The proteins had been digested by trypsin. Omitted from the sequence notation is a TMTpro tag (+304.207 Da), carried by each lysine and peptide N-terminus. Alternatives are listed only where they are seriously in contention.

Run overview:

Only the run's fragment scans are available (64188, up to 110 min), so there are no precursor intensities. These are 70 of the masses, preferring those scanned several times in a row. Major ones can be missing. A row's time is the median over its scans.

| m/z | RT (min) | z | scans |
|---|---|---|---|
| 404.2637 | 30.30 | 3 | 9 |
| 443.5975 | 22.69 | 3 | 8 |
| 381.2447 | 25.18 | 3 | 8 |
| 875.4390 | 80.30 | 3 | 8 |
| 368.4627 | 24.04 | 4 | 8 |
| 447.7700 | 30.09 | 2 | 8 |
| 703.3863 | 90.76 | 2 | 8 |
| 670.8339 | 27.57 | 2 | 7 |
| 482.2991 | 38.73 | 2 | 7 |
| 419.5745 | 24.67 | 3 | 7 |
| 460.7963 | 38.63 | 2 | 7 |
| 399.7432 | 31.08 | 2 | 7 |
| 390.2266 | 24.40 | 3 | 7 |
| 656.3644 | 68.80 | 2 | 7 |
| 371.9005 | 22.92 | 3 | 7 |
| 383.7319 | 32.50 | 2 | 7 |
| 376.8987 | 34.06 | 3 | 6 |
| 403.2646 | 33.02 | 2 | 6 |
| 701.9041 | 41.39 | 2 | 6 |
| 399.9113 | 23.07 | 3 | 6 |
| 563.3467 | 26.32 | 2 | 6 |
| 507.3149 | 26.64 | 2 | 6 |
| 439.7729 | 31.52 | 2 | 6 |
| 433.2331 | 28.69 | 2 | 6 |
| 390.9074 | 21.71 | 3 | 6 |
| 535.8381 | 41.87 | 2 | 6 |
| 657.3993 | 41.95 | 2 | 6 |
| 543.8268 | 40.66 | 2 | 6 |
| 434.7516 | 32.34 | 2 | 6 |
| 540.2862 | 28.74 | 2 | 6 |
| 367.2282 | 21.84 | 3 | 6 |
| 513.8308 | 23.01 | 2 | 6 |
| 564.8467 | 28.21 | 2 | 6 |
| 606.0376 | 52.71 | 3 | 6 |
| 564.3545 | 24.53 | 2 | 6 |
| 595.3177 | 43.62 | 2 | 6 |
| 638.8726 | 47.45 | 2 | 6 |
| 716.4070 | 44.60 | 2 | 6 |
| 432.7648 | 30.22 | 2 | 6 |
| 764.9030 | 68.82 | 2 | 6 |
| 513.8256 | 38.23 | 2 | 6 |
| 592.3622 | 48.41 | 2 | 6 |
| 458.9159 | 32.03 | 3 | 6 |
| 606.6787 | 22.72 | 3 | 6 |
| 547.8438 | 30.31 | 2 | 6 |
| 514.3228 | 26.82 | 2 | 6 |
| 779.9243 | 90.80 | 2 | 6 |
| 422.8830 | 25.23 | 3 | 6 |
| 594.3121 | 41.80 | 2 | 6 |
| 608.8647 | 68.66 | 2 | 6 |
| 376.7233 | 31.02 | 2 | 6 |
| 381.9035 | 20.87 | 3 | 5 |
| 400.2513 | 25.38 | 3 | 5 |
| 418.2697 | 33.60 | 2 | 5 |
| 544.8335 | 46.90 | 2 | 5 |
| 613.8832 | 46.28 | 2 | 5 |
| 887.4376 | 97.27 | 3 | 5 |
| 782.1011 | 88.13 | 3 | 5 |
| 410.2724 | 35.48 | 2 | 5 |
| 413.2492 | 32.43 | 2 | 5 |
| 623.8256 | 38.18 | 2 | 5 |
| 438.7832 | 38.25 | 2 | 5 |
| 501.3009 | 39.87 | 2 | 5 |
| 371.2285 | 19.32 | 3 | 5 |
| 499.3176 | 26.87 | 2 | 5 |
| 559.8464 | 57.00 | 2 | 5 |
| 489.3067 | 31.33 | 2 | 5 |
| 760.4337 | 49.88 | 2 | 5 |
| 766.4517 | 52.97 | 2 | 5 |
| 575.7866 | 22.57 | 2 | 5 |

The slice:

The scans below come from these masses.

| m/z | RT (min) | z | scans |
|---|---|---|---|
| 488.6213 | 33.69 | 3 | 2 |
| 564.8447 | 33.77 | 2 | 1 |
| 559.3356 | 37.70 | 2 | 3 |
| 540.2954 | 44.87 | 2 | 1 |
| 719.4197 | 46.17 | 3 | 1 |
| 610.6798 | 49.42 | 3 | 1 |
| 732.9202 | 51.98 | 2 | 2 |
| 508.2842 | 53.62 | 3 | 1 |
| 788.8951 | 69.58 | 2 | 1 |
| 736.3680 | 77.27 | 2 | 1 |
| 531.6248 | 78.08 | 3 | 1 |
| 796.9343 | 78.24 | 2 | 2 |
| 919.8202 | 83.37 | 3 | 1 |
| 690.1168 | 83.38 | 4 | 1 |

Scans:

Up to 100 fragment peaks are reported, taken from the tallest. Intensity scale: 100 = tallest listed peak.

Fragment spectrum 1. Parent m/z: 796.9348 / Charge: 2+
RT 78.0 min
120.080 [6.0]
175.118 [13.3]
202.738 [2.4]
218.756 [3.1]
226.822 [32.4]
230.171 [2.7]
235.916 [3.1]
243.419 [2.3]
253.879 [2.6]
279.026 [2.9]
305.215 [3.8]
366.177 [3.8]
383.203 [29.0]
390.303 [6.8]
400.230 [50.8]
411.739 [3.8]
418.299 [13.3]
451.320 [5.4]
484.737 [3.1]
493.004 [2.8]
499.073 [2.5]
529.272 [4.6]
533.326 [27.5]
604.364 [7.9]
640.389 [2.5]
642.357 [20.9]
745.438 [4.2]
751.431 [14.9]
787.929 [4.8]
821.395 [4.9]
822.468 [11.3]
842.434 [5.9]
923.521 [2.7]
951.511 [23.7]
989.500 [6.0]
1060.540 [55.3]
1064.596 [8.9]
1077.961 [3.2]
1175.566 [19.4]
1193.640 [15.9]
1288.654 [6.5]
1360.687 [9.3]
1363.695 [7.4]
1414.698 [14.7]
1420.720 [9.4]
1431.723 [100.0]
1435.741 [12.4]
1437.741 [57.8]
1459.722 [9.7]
Peptide call: LDAFAELEPQR
Match confidence: confident, 99%
Peaks accounted for: 1060.540: y9 | 400.230: y3 | 383.203: y3-NH3 | 533.326: b2 | 951.511: b6 | 642.357: y5 | 1175.566: y10 | 1193.640: b8 | 751.431: b4 | 418.299: b1 | 175.118: y1 | 822.468: b5 | 1064.596: b7 | 604.364: b3 | 390.303: a1 | 989.500: y8 | 120.080: imm F | 842.434: y7 | 787.929: p-H2O++ | 529.272: y4 | 305.215: intact tag | 923.521: a6

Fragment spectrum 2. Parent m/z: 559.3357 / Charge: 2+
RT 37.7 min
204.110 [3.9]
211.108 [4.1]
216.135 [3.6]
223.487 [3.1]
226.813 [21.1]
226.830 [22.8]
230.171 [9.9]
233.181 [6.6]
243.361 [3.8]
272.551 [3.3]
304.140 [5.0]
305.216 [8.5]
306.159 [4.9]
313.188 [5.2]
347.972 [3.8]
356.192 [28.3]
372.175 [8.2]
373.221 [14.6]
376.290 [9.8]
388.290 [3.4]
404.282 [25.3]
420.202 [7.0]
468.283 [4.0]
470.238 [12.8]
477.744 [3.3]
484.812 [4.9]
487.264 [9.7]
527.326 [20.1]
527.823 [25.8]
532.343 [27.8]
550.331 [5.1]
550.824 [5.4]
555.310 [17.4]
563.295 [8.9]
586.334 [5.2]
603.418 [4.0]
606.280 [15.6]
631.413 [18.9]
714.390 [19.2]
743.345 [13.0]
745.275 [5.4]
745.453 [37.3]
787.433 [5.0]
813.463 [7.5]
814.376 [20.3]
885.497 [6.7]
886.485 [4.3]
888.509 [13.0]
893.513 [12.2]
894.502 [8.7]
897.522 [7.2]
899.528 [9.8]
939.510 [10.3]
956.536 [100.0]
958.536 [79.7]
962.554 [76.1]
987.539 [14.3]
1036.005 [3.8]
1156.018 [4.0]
Peptide call: VQVNPTR
Match confidence: probable, 95%
Peaks accounted for: 745.453: b4 | 356.192: y3-NH3 | 532.343: b2 | 404.282: b1 | 714.390: y6 | 631.413: b3 | 373.221: y3 | 470.238: y4-NH3 | 376.290: a1 | 487.264: y4 | 305.216: intact tag | 550.824: p-NH3++ | 586.334: y5 | 550.331: p-H2O++ | 603.418: a3

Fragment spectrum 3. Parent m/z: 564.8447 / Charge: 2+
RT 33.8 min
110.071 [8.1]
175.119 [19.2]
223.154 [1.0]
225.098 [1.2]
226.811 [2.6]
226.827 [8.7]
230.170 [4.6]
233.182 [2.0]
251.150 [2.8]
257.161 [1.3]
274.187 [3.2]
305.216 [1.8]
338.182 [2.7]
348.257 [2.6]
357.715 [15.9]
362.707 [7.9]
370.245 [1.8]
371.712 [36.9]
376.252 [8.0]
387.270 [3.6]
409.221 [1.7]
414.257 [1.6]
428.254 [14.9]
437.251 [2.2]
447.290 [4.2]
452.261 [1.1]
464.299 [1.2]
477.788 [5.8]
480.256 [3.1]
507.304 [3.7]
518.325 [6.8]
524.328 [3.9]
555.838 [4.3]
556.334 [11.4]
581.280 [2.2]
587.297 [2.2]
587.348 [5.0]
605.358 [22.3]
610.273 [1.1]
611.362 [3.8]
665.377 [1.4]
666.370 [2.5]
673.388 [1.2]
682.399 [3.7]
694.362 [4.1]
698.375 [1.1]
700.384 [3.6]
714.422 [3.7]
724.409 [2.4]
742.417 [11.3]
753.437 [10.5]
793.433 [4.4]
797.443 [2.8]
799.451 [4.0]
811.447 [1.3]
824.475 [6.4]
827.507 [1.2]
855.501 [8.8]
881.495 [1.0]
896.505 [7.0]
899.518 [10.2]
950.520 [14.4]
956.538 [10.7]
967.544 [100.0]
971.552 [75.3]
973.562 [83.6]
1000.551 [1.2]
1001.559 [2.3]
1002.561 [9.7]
Peptide call: AAASHLVR
Match confidence: confident, 99%
Peaks accounted for: 371.712: b5++ | 605.358: b4 | 175.119: y1 | 428.254: b6++ | 556.334: p-NH3++ | 742.417: b5 | 753.437: y7 | 855.501: b6 | 110.071: imm H | 376.252: b1 | 362.707: b5-H2O++ | 518.325: b3 | 477.788: b7++ | 587.348: b4-H2O | 555.838: p-H2O++ | 447.290: b2 | 524.328: y4 | 611.362: y5 | 682.399: y6 | 714.422: a5 | 507.304: y4-NH3 | 387.270: y3 | 274.187: y2 | 338.182: internal-SHL | 348.257: a1 | 724.409: b5-H2O | 437.251: internal-SHLV | 305.216: intact tag | 370.245: y3-NH3 | 409.221: internal-ASHL | 665.377: y6-NH3 | 257.161: y2-NH3 | 827.507: a6

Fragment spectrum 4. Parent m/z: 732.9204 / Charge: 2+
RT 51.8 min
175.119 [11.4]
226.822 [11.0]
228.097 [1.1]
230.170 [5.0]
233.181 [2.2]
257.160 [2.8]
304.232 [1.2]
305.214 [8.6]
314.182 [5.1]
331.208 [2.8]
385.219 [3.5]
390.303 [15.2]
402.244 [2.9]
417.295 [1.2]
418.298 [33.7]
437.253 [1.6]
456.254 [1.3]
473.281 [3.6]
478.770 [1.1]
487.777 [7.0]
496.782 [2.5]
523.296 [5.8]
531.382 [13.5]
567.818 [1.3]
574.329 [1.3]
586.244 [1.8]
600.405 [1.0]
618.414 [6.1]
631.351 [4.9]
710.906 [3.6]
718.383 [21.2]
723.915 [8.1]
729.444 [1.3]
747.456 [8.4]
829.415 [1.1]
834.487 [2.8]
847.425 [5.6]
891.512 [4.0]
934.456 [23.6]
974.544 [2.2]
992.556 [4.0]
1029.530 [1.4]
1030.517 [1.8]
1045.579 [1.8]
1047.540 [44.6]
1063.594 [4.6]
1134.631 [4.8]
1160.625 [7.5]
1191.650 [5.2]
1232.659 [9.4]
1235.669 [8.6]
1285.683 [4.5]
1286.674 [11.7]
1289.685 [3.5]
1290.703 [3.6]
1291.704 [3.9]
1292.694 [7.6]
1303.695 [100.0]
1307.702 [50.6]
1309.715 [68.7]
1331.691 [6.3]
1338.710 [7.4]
Peptide call: IISESGTAAGVR
Match confidence: confident, 99%
Peaks accounted for: 1047.540: y11 | 418.298: b1 | 934.456: y10 | 718.383: y8 | 390.303: a1 | 531.382: b2 | 175.119: y1 | 305.214: intact tag | 747.456: b4 | 723.915: p-H2O++ | 618.414: b3 | 847.425: y9 | 1191.650: b10 | 314.182: y3-NH3 | 631.351: y7 | 1134.631: b9 | 1063.594: b8 | 992.556: b7 | 891.512: b6 | 473.281: y5 | 385.219: y4-NH3 | 402.244: y4 | 257.160: y2-NH3 | 834.487: b5 | 331.208: y3 | 974.544: b7-H2O | 1045.579: b8-H2O | 1030.517: y11-NH3 | 1029.530: y11-H2O | 456.254: y5-NH3 | 729.444: b4-H2O | 574.329: y6 | 829.415: y9-H2O | 600.405: b3-H2O

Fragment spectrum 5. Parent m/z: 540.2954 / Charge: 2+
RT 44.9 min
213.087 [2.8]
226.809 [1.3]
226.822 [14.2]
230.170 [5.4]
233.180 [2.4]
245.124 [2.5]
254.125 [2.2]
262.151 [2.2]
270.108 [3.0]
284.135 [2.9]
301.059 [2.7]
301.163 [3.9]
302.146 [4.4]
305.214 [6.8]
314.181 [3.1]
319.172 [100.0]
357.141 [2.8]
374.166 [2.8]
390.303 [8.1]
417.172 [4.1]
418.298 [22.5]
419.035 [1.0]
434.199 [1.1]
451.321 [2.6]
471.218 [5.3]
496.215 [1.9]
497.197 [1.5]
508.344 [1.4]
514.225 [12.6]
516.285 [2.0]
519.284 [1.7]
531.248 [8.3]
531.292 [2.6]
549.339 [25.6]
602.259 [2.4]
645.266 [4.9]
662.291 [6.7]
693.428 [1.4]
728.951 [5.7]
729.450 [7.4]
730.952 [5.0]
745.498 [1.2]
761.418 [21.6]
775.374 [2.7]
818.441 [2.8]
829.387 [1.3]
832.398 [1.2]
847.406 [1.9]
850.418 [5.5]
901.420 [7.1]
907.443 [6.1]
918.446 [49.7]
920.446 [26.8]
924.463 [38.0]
Peptide call: IMPDGSR
Match confidence: confident, 99%
Peaks accounted for: 319.172: y3 | 549.339: b2 | 418.298: b1 | 761.418: b4 | 514.225: y5-NH3 | 531.248: y5 | 390.303: a1 | 305.214: intact tag | 662.291: y6 | 645.266: y6-NH3 | 302.146: y3-NH3 | 417.172: y4-NH3 | 301.163: y3-H2O | 270.108: internal-PDG | 818.441: b5 | 213.087: internal-PD | 357.141: internal-PDGS | 531.292: p-H2O++ | 245.124: y2-NH3 | 262.151: y2 | 434.199: y4

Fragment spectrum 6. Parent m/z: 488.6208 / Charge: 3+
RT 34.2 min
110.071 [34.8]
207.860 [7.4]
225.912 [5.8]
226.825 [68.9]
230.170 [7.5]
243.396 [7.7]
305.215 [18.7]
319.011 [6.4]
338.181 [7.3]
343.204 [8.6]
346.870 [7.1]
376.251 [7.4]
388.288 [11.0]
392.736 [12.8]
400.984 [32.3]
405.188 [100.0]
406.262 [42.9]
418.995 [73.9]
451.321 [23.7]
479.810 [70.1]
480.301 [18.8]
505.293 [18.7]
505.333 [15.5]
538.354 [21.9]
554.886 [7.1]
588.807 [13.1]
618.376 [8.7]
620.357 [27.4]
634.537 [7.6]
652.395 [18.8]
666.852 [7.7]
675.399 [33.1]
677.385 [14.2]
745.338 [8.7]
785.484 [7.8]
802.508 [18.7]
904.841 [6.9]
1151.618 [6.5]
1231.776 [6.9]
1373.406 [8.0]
Peptide call: AEIGHNSK
Match confidence: confident, 98%
Peaks accounted for: 110.071: imm H | 675.399: b4 | 451.321: y1 | 538.354: y2 | 652.395: y3 | 305.215: intact tag | 505.293: b2 | 618.376: b3 | 376.251: b1

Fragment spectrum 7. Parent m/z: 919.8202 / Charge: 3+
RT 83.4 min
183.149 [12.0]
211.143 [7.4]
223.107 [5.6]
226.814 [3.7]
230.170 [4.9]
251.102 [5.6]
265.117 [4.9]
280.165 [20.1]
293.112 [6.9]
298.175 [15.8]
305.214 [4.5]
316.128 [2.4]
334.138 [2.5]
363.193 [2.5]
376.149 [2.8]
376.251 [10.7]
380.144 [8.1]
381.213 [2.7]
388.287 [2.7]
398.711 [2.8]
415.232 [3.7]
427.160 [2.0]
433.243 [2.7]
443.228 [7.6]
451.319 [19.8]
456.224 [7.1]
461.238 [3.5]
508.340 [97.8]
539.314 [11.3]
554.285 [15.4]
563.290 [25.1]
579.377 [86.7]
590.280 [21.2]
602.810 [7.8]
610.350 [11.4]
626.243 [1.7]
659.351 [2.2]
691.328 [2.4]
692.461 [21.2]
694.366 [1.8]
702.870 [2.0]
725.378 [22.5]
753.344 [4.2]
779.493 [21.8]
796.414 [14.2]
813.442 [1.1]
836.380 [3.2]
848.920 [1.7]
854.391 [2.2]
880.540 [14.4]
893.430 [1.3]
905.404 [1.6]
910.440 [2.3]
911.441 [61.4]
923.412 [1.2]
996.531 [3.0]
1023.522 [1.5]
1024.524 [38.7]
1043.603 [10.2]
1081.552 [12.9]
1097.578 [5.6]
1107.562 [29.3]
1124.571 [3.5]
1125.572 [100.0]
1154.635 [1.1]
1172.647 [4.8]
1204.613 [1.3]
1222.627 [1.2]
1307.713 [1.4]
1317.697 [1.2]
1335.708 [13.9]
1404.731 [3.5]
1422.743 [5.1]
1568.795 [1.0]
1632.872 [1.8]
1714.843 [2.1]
Peptide call: AYADADLTPISYEYTSLAGK
Match confidence: confident, 99%
Peaks accounted for: 1125.572: b8 | 508.340: y2 | 579.377: y3 | 911.441: b6 | 1024.524: b7 | 1107.562: b8-H2O | 725.378: b4 | 779.493: y5 | 692.461: y4 | 590.280: internal-PISYE | 280.165: internal-PIS-H2O | 451.319: y1 | 298.175: internal-PIS | 880.540: y6 | 796.414: b5 | 1335.708: b10 | 183.149: internal-PI-CO | 610.350: b3 | 539.314: b2 | 376.251: b1 | 1043.603: y7 | 380.144: internal-SYE | 211.143: internal-PI | 293.112: internal-YE | 223.107: internal-SY-CO | 251.102: internal-SY | 1097.578: a8 | 1422.743: b11 | 265.117: internal-YT | 1172.647: y8 | 305.214: intact tag | 753.344: internal-PISYEY | 461.238: internal-PISY | 1404.731: b11-H2O | 996.531: a7 | 659.351: y9-H2O++ | 1714.843: b13 | 702.870: y10-H2O++ | 1632.872: y12 | 1307.713: a10 | 893.430: b6-H2O | 1204.613: b9-H2O | 1317.697: b10-H2O | 1222.627: b9 | 1154.635: y8-H2O

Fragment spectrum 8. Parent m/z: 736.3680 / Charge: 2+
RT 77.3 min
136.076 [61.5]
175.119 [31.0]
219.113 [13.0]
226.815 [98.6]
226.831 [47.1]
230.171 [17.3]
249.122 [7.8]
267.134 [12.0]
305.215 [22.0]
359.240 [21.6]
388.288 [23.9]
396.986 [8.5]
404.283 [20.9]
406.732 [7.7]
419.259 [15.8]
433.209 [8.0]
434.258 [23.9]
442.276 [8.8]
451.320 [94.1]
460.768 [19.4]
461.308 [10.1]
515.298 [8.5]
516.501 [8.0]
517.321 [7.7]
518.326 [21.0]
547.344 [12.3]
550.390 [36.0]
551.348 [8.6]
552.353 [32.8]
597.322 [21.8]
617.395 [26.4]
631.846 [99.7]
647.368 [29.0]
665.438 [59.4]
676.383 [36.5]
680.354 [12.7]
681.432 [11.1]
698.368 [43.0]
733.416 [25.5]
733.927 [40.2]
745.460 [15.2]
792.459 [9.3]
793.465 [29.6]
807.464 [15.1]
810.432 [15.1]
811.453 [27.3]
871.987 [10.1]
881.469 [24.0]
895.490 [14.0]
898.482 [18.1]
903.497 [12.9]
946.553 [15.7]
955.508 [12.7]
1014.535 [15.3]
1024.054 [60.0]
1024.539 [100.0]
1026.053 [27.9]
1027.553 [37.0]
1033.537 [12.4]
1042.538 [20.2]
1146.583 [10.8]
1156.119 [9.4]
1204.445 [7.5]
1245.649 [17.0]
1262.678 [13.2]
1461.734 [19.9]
Peptide call: EYTLSGSYTF
Match confidence: confident, 99%
Peaks accounted for: 136.076: imm Y | 698.368: b3 | 811.453: b4 | 434.258: b1 | 305.215: intact tag | 597.322: b2 | 1042.538: b7 | 898.482: b5 | 955.508: b6 | 680.354: b3-H2O | 267.134: y2 | 249.122: y2-H2O
Another precursor seems to contribute: NVVITDVNEYRLELAR [z=3] - 175.119: y1 | 359.240: y3 | 518.326: b2 | 617.395: b3 | 946.553: b6 | 1262.678: y10

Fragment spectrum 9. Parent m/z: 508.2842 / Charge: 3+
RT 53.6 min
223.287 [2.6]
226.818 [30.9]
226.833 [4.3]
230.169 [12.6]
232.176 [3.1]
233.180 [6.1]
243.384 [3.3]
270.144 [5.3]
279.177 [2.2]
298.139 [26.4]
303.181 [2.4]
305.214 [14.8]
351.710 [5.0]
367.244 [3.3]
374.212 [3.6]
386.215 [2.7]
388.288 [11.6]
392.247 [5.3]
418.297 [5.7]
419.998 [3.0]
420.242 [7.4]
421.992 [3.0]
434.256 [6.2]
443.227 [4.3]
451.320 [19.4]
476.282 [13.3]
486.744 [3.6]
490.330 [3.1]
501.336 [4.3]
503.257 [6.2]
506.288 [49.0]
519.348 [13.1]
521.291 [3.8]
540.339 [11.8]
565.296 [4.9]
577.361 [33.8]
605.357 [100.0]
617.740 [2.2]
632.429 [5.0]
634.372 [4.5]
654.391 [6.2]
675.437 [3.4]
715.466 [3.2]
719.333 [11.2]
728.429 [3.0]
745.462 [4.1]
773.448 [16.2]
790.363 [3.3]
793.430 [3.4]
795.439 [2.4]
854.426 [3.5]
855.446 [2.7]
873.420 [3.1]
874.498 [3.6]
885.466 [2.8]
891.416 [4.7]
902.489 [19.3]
Peptide call: LTLTASEEQAR
Match confidence: probable, 90%
Peaks accounted for: 305.214: intact tag | 519.348: b2 | 719.333: y6 | 503.257: y4 | 418.297: b1 | 632.429: b3 | 891.416: y8 | 501.336: b2-H2O | 374.212: y3 | 790.363: y7 | 715.466: b4-H2O

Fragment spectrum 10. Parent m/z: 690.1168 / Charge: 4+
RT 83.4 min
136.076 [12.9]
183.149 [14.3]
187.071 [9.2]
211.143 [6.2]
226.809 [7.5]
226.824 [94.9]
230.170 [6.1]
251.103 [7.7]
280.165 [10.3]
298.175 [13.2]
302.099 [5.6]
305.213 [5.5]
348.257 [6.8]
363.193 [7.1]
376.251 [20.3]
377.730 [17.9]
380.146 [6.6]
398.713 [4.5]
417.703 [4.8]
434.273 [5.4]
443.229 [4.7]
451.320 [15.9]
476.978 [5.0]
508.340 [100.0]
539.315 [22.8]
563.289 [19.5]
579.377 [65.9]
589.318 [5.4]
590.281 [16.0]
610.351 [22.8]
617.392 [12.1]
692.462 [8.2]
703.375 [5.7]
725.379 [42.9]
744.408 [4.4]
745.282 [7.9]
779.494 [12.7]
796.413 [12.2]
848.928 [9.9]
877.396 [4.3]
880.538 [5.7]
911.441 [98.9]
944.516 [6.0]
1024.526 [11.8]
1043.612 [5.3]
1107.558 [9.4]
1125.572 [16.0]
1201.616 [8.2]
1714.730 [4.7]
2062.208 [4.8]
The same neutral mass as scan 7, at another charge and at about the same time. Shared peaks include scan 7's b8, y1, y2, y3, y4, y5, y6 and y7.
Peptide call: AYADADLTPISYEYTSLAGK
Match confidence: confident, 99%
Peaks accounted for: 508.340: y2 | 911.441: b6 | 579.377: y3 | 725.379: b4 | 610.351: b3 | 539.315: b2 | 376.251: b1 | 1125.572: b8 | 590.281: internal-PISYE | 451.320: y1 | 183.149: internal-PI-CO | 298.175: internal-PIS | 136.076: imm Y | 779.494: y5 | 796.413: b5 | 1024.526: b7 | 280.165: internal-PIS-H2O | 1107.558: b8-H2O | 187.071: internal-AD | 692.462: y4 | 251.103: internal-SY | 348.257: a1 | 380.146: internal-SYE | 211.143: internal-PI | 880.538: y6 | 302.099: internal-DAD | 305.213: intact tag | 1043.612: y7

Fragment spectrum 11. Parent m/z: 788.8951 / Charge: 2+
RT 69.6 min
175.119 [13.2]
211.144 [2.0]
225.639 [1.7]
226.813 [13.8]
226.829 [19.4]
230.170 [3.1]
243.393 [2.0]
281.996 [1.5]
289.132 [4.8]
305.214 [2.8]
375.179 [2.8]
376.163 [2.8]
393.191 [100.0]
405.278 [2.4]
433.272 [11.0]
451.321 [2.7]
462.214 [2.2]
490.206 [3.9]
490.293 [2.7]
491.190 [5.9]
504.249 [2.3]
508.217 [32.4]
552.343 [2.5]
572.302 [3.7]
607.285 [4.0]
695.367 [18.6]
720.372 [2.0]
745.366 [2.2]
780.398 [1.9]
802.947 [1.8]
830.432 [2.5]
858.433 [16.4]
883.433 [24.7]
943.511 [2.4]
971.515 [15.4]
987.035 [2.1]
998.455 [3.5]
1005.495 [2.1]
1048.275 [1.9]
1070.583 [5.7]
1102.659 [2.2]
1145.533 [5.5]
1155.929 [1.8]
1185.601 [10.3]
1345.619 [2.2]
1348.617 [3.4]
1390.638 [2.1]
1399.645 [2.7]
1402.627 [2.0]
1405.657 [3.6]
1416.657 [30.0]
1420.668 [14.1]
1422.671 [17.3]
Peptide call: unknown

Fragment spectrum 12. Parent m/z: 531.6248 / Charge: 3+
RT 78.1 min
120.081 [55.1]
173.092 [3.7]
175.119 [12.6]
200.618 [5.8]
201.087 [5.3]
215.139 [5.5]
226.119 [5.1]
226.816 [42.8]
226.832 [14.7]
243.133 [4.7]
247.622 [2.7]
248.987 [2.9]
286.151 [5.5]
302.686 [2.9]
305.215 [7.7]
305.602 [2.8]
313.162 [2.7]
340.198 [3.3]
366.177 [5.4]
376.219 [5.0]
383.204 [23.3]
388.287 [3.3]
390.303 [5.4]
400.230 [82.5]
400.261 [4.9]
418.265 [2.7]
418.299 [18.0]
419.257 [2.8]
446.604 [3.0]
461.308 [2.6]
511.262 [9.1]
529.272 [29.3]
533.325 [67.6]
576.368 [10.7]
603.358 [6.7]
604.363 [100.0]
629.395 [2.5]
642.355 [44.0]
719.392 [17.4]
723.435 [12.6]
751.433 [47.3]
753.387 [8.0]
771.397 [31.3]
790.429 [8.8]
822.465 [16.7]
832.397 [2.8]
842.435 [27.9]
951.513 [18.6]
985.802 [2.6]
Same neutral mass as scan 1, in a different charge state and at about the same time. The peaks in common include that scan's b4, b5, b6, y1, y3, y4, y5 and y7.
Peptide call: LDAFAELEPQR
Match confidence: confident, 99%
Peaks accounted for: 604.363: b3 | 400.230: y3 | 533.325: b2 | 120.081: imm F | 751.433: b4 | 642.355: y5 | 771.397: y6 | 529.272: y4 | 842.435: y7 | 383.204: y3-NH3 | 951.513: b6 | 418.299: b1 | 822.465: b5 | 723.435: a4 | 175.119: y1 | 576.368: a3 | 511.262: y4-H2O | 753.387: y6-H2O | 305.215: intact tag | 200.618: y3++ | 215.139: internal-EL-CO | 286.151: y2-NH3 | 390.303: a1 | 201.087: internal-AE | 226.119: internal-PQ | 243.133: internal-EL | 173.092: internal-AE-CO

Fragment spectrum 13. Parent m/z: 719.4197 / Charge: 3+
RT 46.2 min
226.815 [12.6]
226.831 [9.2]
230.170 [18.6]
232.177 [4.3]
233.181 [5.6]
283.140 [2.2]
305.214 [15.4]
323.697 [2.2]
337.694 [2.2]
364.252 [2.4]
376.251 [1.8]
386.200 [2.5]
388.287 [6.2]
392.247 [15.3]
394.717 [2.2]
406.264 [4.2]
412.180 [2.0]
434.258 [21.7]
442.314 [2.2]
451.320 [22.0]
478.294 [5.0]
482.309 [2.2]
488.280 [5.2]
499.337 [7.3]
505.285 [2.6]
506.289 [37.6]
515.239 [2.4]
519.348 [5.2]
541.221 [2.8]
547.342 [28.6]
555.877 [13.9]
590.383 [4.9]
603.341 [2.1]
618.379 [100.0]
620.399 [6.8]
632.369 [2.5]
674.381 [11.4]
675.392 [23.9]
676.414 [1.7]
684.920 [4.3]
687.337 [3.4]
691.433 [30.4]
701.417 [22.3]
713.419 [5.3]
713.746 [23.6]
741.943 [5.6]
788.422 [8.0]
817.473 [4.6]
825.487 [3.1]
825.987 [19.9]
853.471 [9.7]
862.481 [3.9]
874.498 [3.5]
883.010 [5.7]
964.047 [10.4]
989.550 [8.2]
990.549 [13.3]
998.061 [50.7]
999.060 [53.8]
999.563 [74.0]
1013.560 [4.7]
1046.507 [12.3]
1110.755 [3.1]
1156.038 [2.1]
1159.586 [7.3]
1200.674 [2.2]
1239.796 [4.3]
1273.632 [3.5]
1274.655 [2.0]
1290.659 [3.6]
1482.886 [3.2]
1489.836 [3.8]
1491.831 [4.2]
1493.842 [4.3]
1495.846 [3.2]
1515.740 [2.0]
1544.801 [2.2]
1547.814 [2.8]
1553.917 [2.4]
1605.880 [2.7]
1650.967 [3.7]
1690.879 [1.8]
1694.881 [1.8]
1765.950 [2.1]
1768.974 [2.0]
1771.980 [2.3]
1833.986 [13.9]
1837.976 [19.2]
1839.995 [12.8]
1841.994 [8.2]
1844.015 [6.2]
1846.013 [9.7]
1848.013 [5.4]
Peptide call: SNPANEELNKK
Match confidence: confident, 99%
Peaks accounted for: 506.289: b2 | 713.746: p-NH3+++ | 451.320: y1 | 825.987: y9++ | 305.214: intact tag | 392.247: b1 | 555.877: y4++ | 1046.507: b7 | 674.381: b4 | 853.471: b10++ | 788.422: b5 | 1159.586: b8 | 499.337: y3++ | 620.399: y5++ | 883.010: y10++ | 741.943: y7++ | 713.419: p-H2O+++ | 488.280: b2-H2O | 478.294: a2 | 817.473: y9-NH3++ | 684.920: y6++ | 1239.796: y5 | 1650.967: y9 | 874.498: y10-NH3++ | 1273.632: b9 | 1482.886: y7 | 1110.755: y4 | 1553.917: y8 | 364.252: a1 | 283.140: internal-NPA | 442.314: y2++ | 603.341: b3 | 412.180: internal-PANE | 676.414: y6-NH3++

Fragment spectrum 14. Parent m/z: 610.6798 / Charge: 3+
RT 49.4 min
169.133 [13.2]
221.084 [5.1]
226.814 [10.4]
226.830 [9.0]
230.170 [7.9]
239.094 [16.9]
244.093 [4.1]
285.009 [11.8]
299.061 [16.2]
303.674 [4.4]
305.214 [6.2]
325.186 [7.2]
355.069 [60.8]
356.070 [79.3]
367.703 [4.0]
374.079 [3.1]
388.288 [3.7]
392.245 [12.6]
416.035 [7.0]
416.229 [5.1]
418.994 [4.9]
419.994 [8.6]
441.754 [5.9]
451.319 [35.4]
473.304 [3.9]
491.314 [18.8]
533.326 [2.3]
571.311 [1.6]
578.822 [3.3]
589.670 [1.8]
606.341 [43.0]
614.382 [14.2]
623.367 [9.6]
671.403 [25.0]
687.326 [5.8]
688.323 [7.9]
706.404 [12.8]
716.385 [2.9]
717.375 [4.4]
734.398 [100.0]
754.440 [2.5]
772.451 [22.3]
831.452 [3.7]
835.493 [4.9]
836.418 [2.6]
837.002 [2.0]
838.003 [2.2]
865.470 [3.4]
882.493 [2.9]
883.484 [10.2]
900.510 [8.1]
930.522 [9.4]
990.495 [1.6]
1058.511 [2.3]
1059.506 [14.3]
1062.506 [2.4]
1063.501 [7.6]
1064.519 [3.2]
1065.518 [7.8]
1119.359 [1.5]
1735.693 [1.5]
Peptide call: SVDQPVQTGYK
Match confidence: confident, 99%
Peaks accounted for: 734.398: b4 | 606.341: b3 | 451.319: y1 | 671.403: y3 | 772.451: y4 | 491.314: b2 | 614.382: y2 | 706.404: a4 | 392.245: b1 | 883.484: y5-NH3 | 930.522: b6 | 900.510: y5 | 325.186: internal-QPV | 305.214: intact tag | 441.754: y5-H2O++ | 717.375: b4-NH3 | 244.093: internal-DQ | 473.304: b2-H2O | 831.452: b5 | 716.385: b4-H2O | 882.493: y5-H2O | 754.440: y4-H2O

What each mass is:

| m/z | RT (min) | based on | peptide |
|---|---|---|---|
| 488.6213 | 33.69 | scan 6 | AEIGHNSK |
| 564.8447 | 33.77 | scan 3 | AAASHLVR |
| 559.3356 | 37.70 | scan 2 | VQVNPTR |
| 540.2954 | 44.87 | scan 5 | IMPDGSR |
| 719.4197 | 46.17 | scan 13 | SNPANEELNKK |
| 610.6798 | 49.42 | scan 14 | SVDQPVQTGYK |
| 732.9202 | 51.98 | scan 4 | IISESGTAAGVR |
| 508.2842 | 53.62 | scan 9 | LTLTASEEQAR |
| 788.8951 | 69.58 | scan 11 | unknown |
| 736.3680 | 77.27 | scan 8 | EYTLSGSYTF |
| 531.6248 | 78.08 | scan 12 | LDAFAELEPQR |
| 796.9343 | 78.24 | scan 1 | LDAFAELEPQR |
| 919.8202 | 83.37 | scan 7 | AYADADLTPISYEYTSLAGK |
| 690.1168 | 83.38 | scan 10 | AYADADLTPISYEYTSLAGK |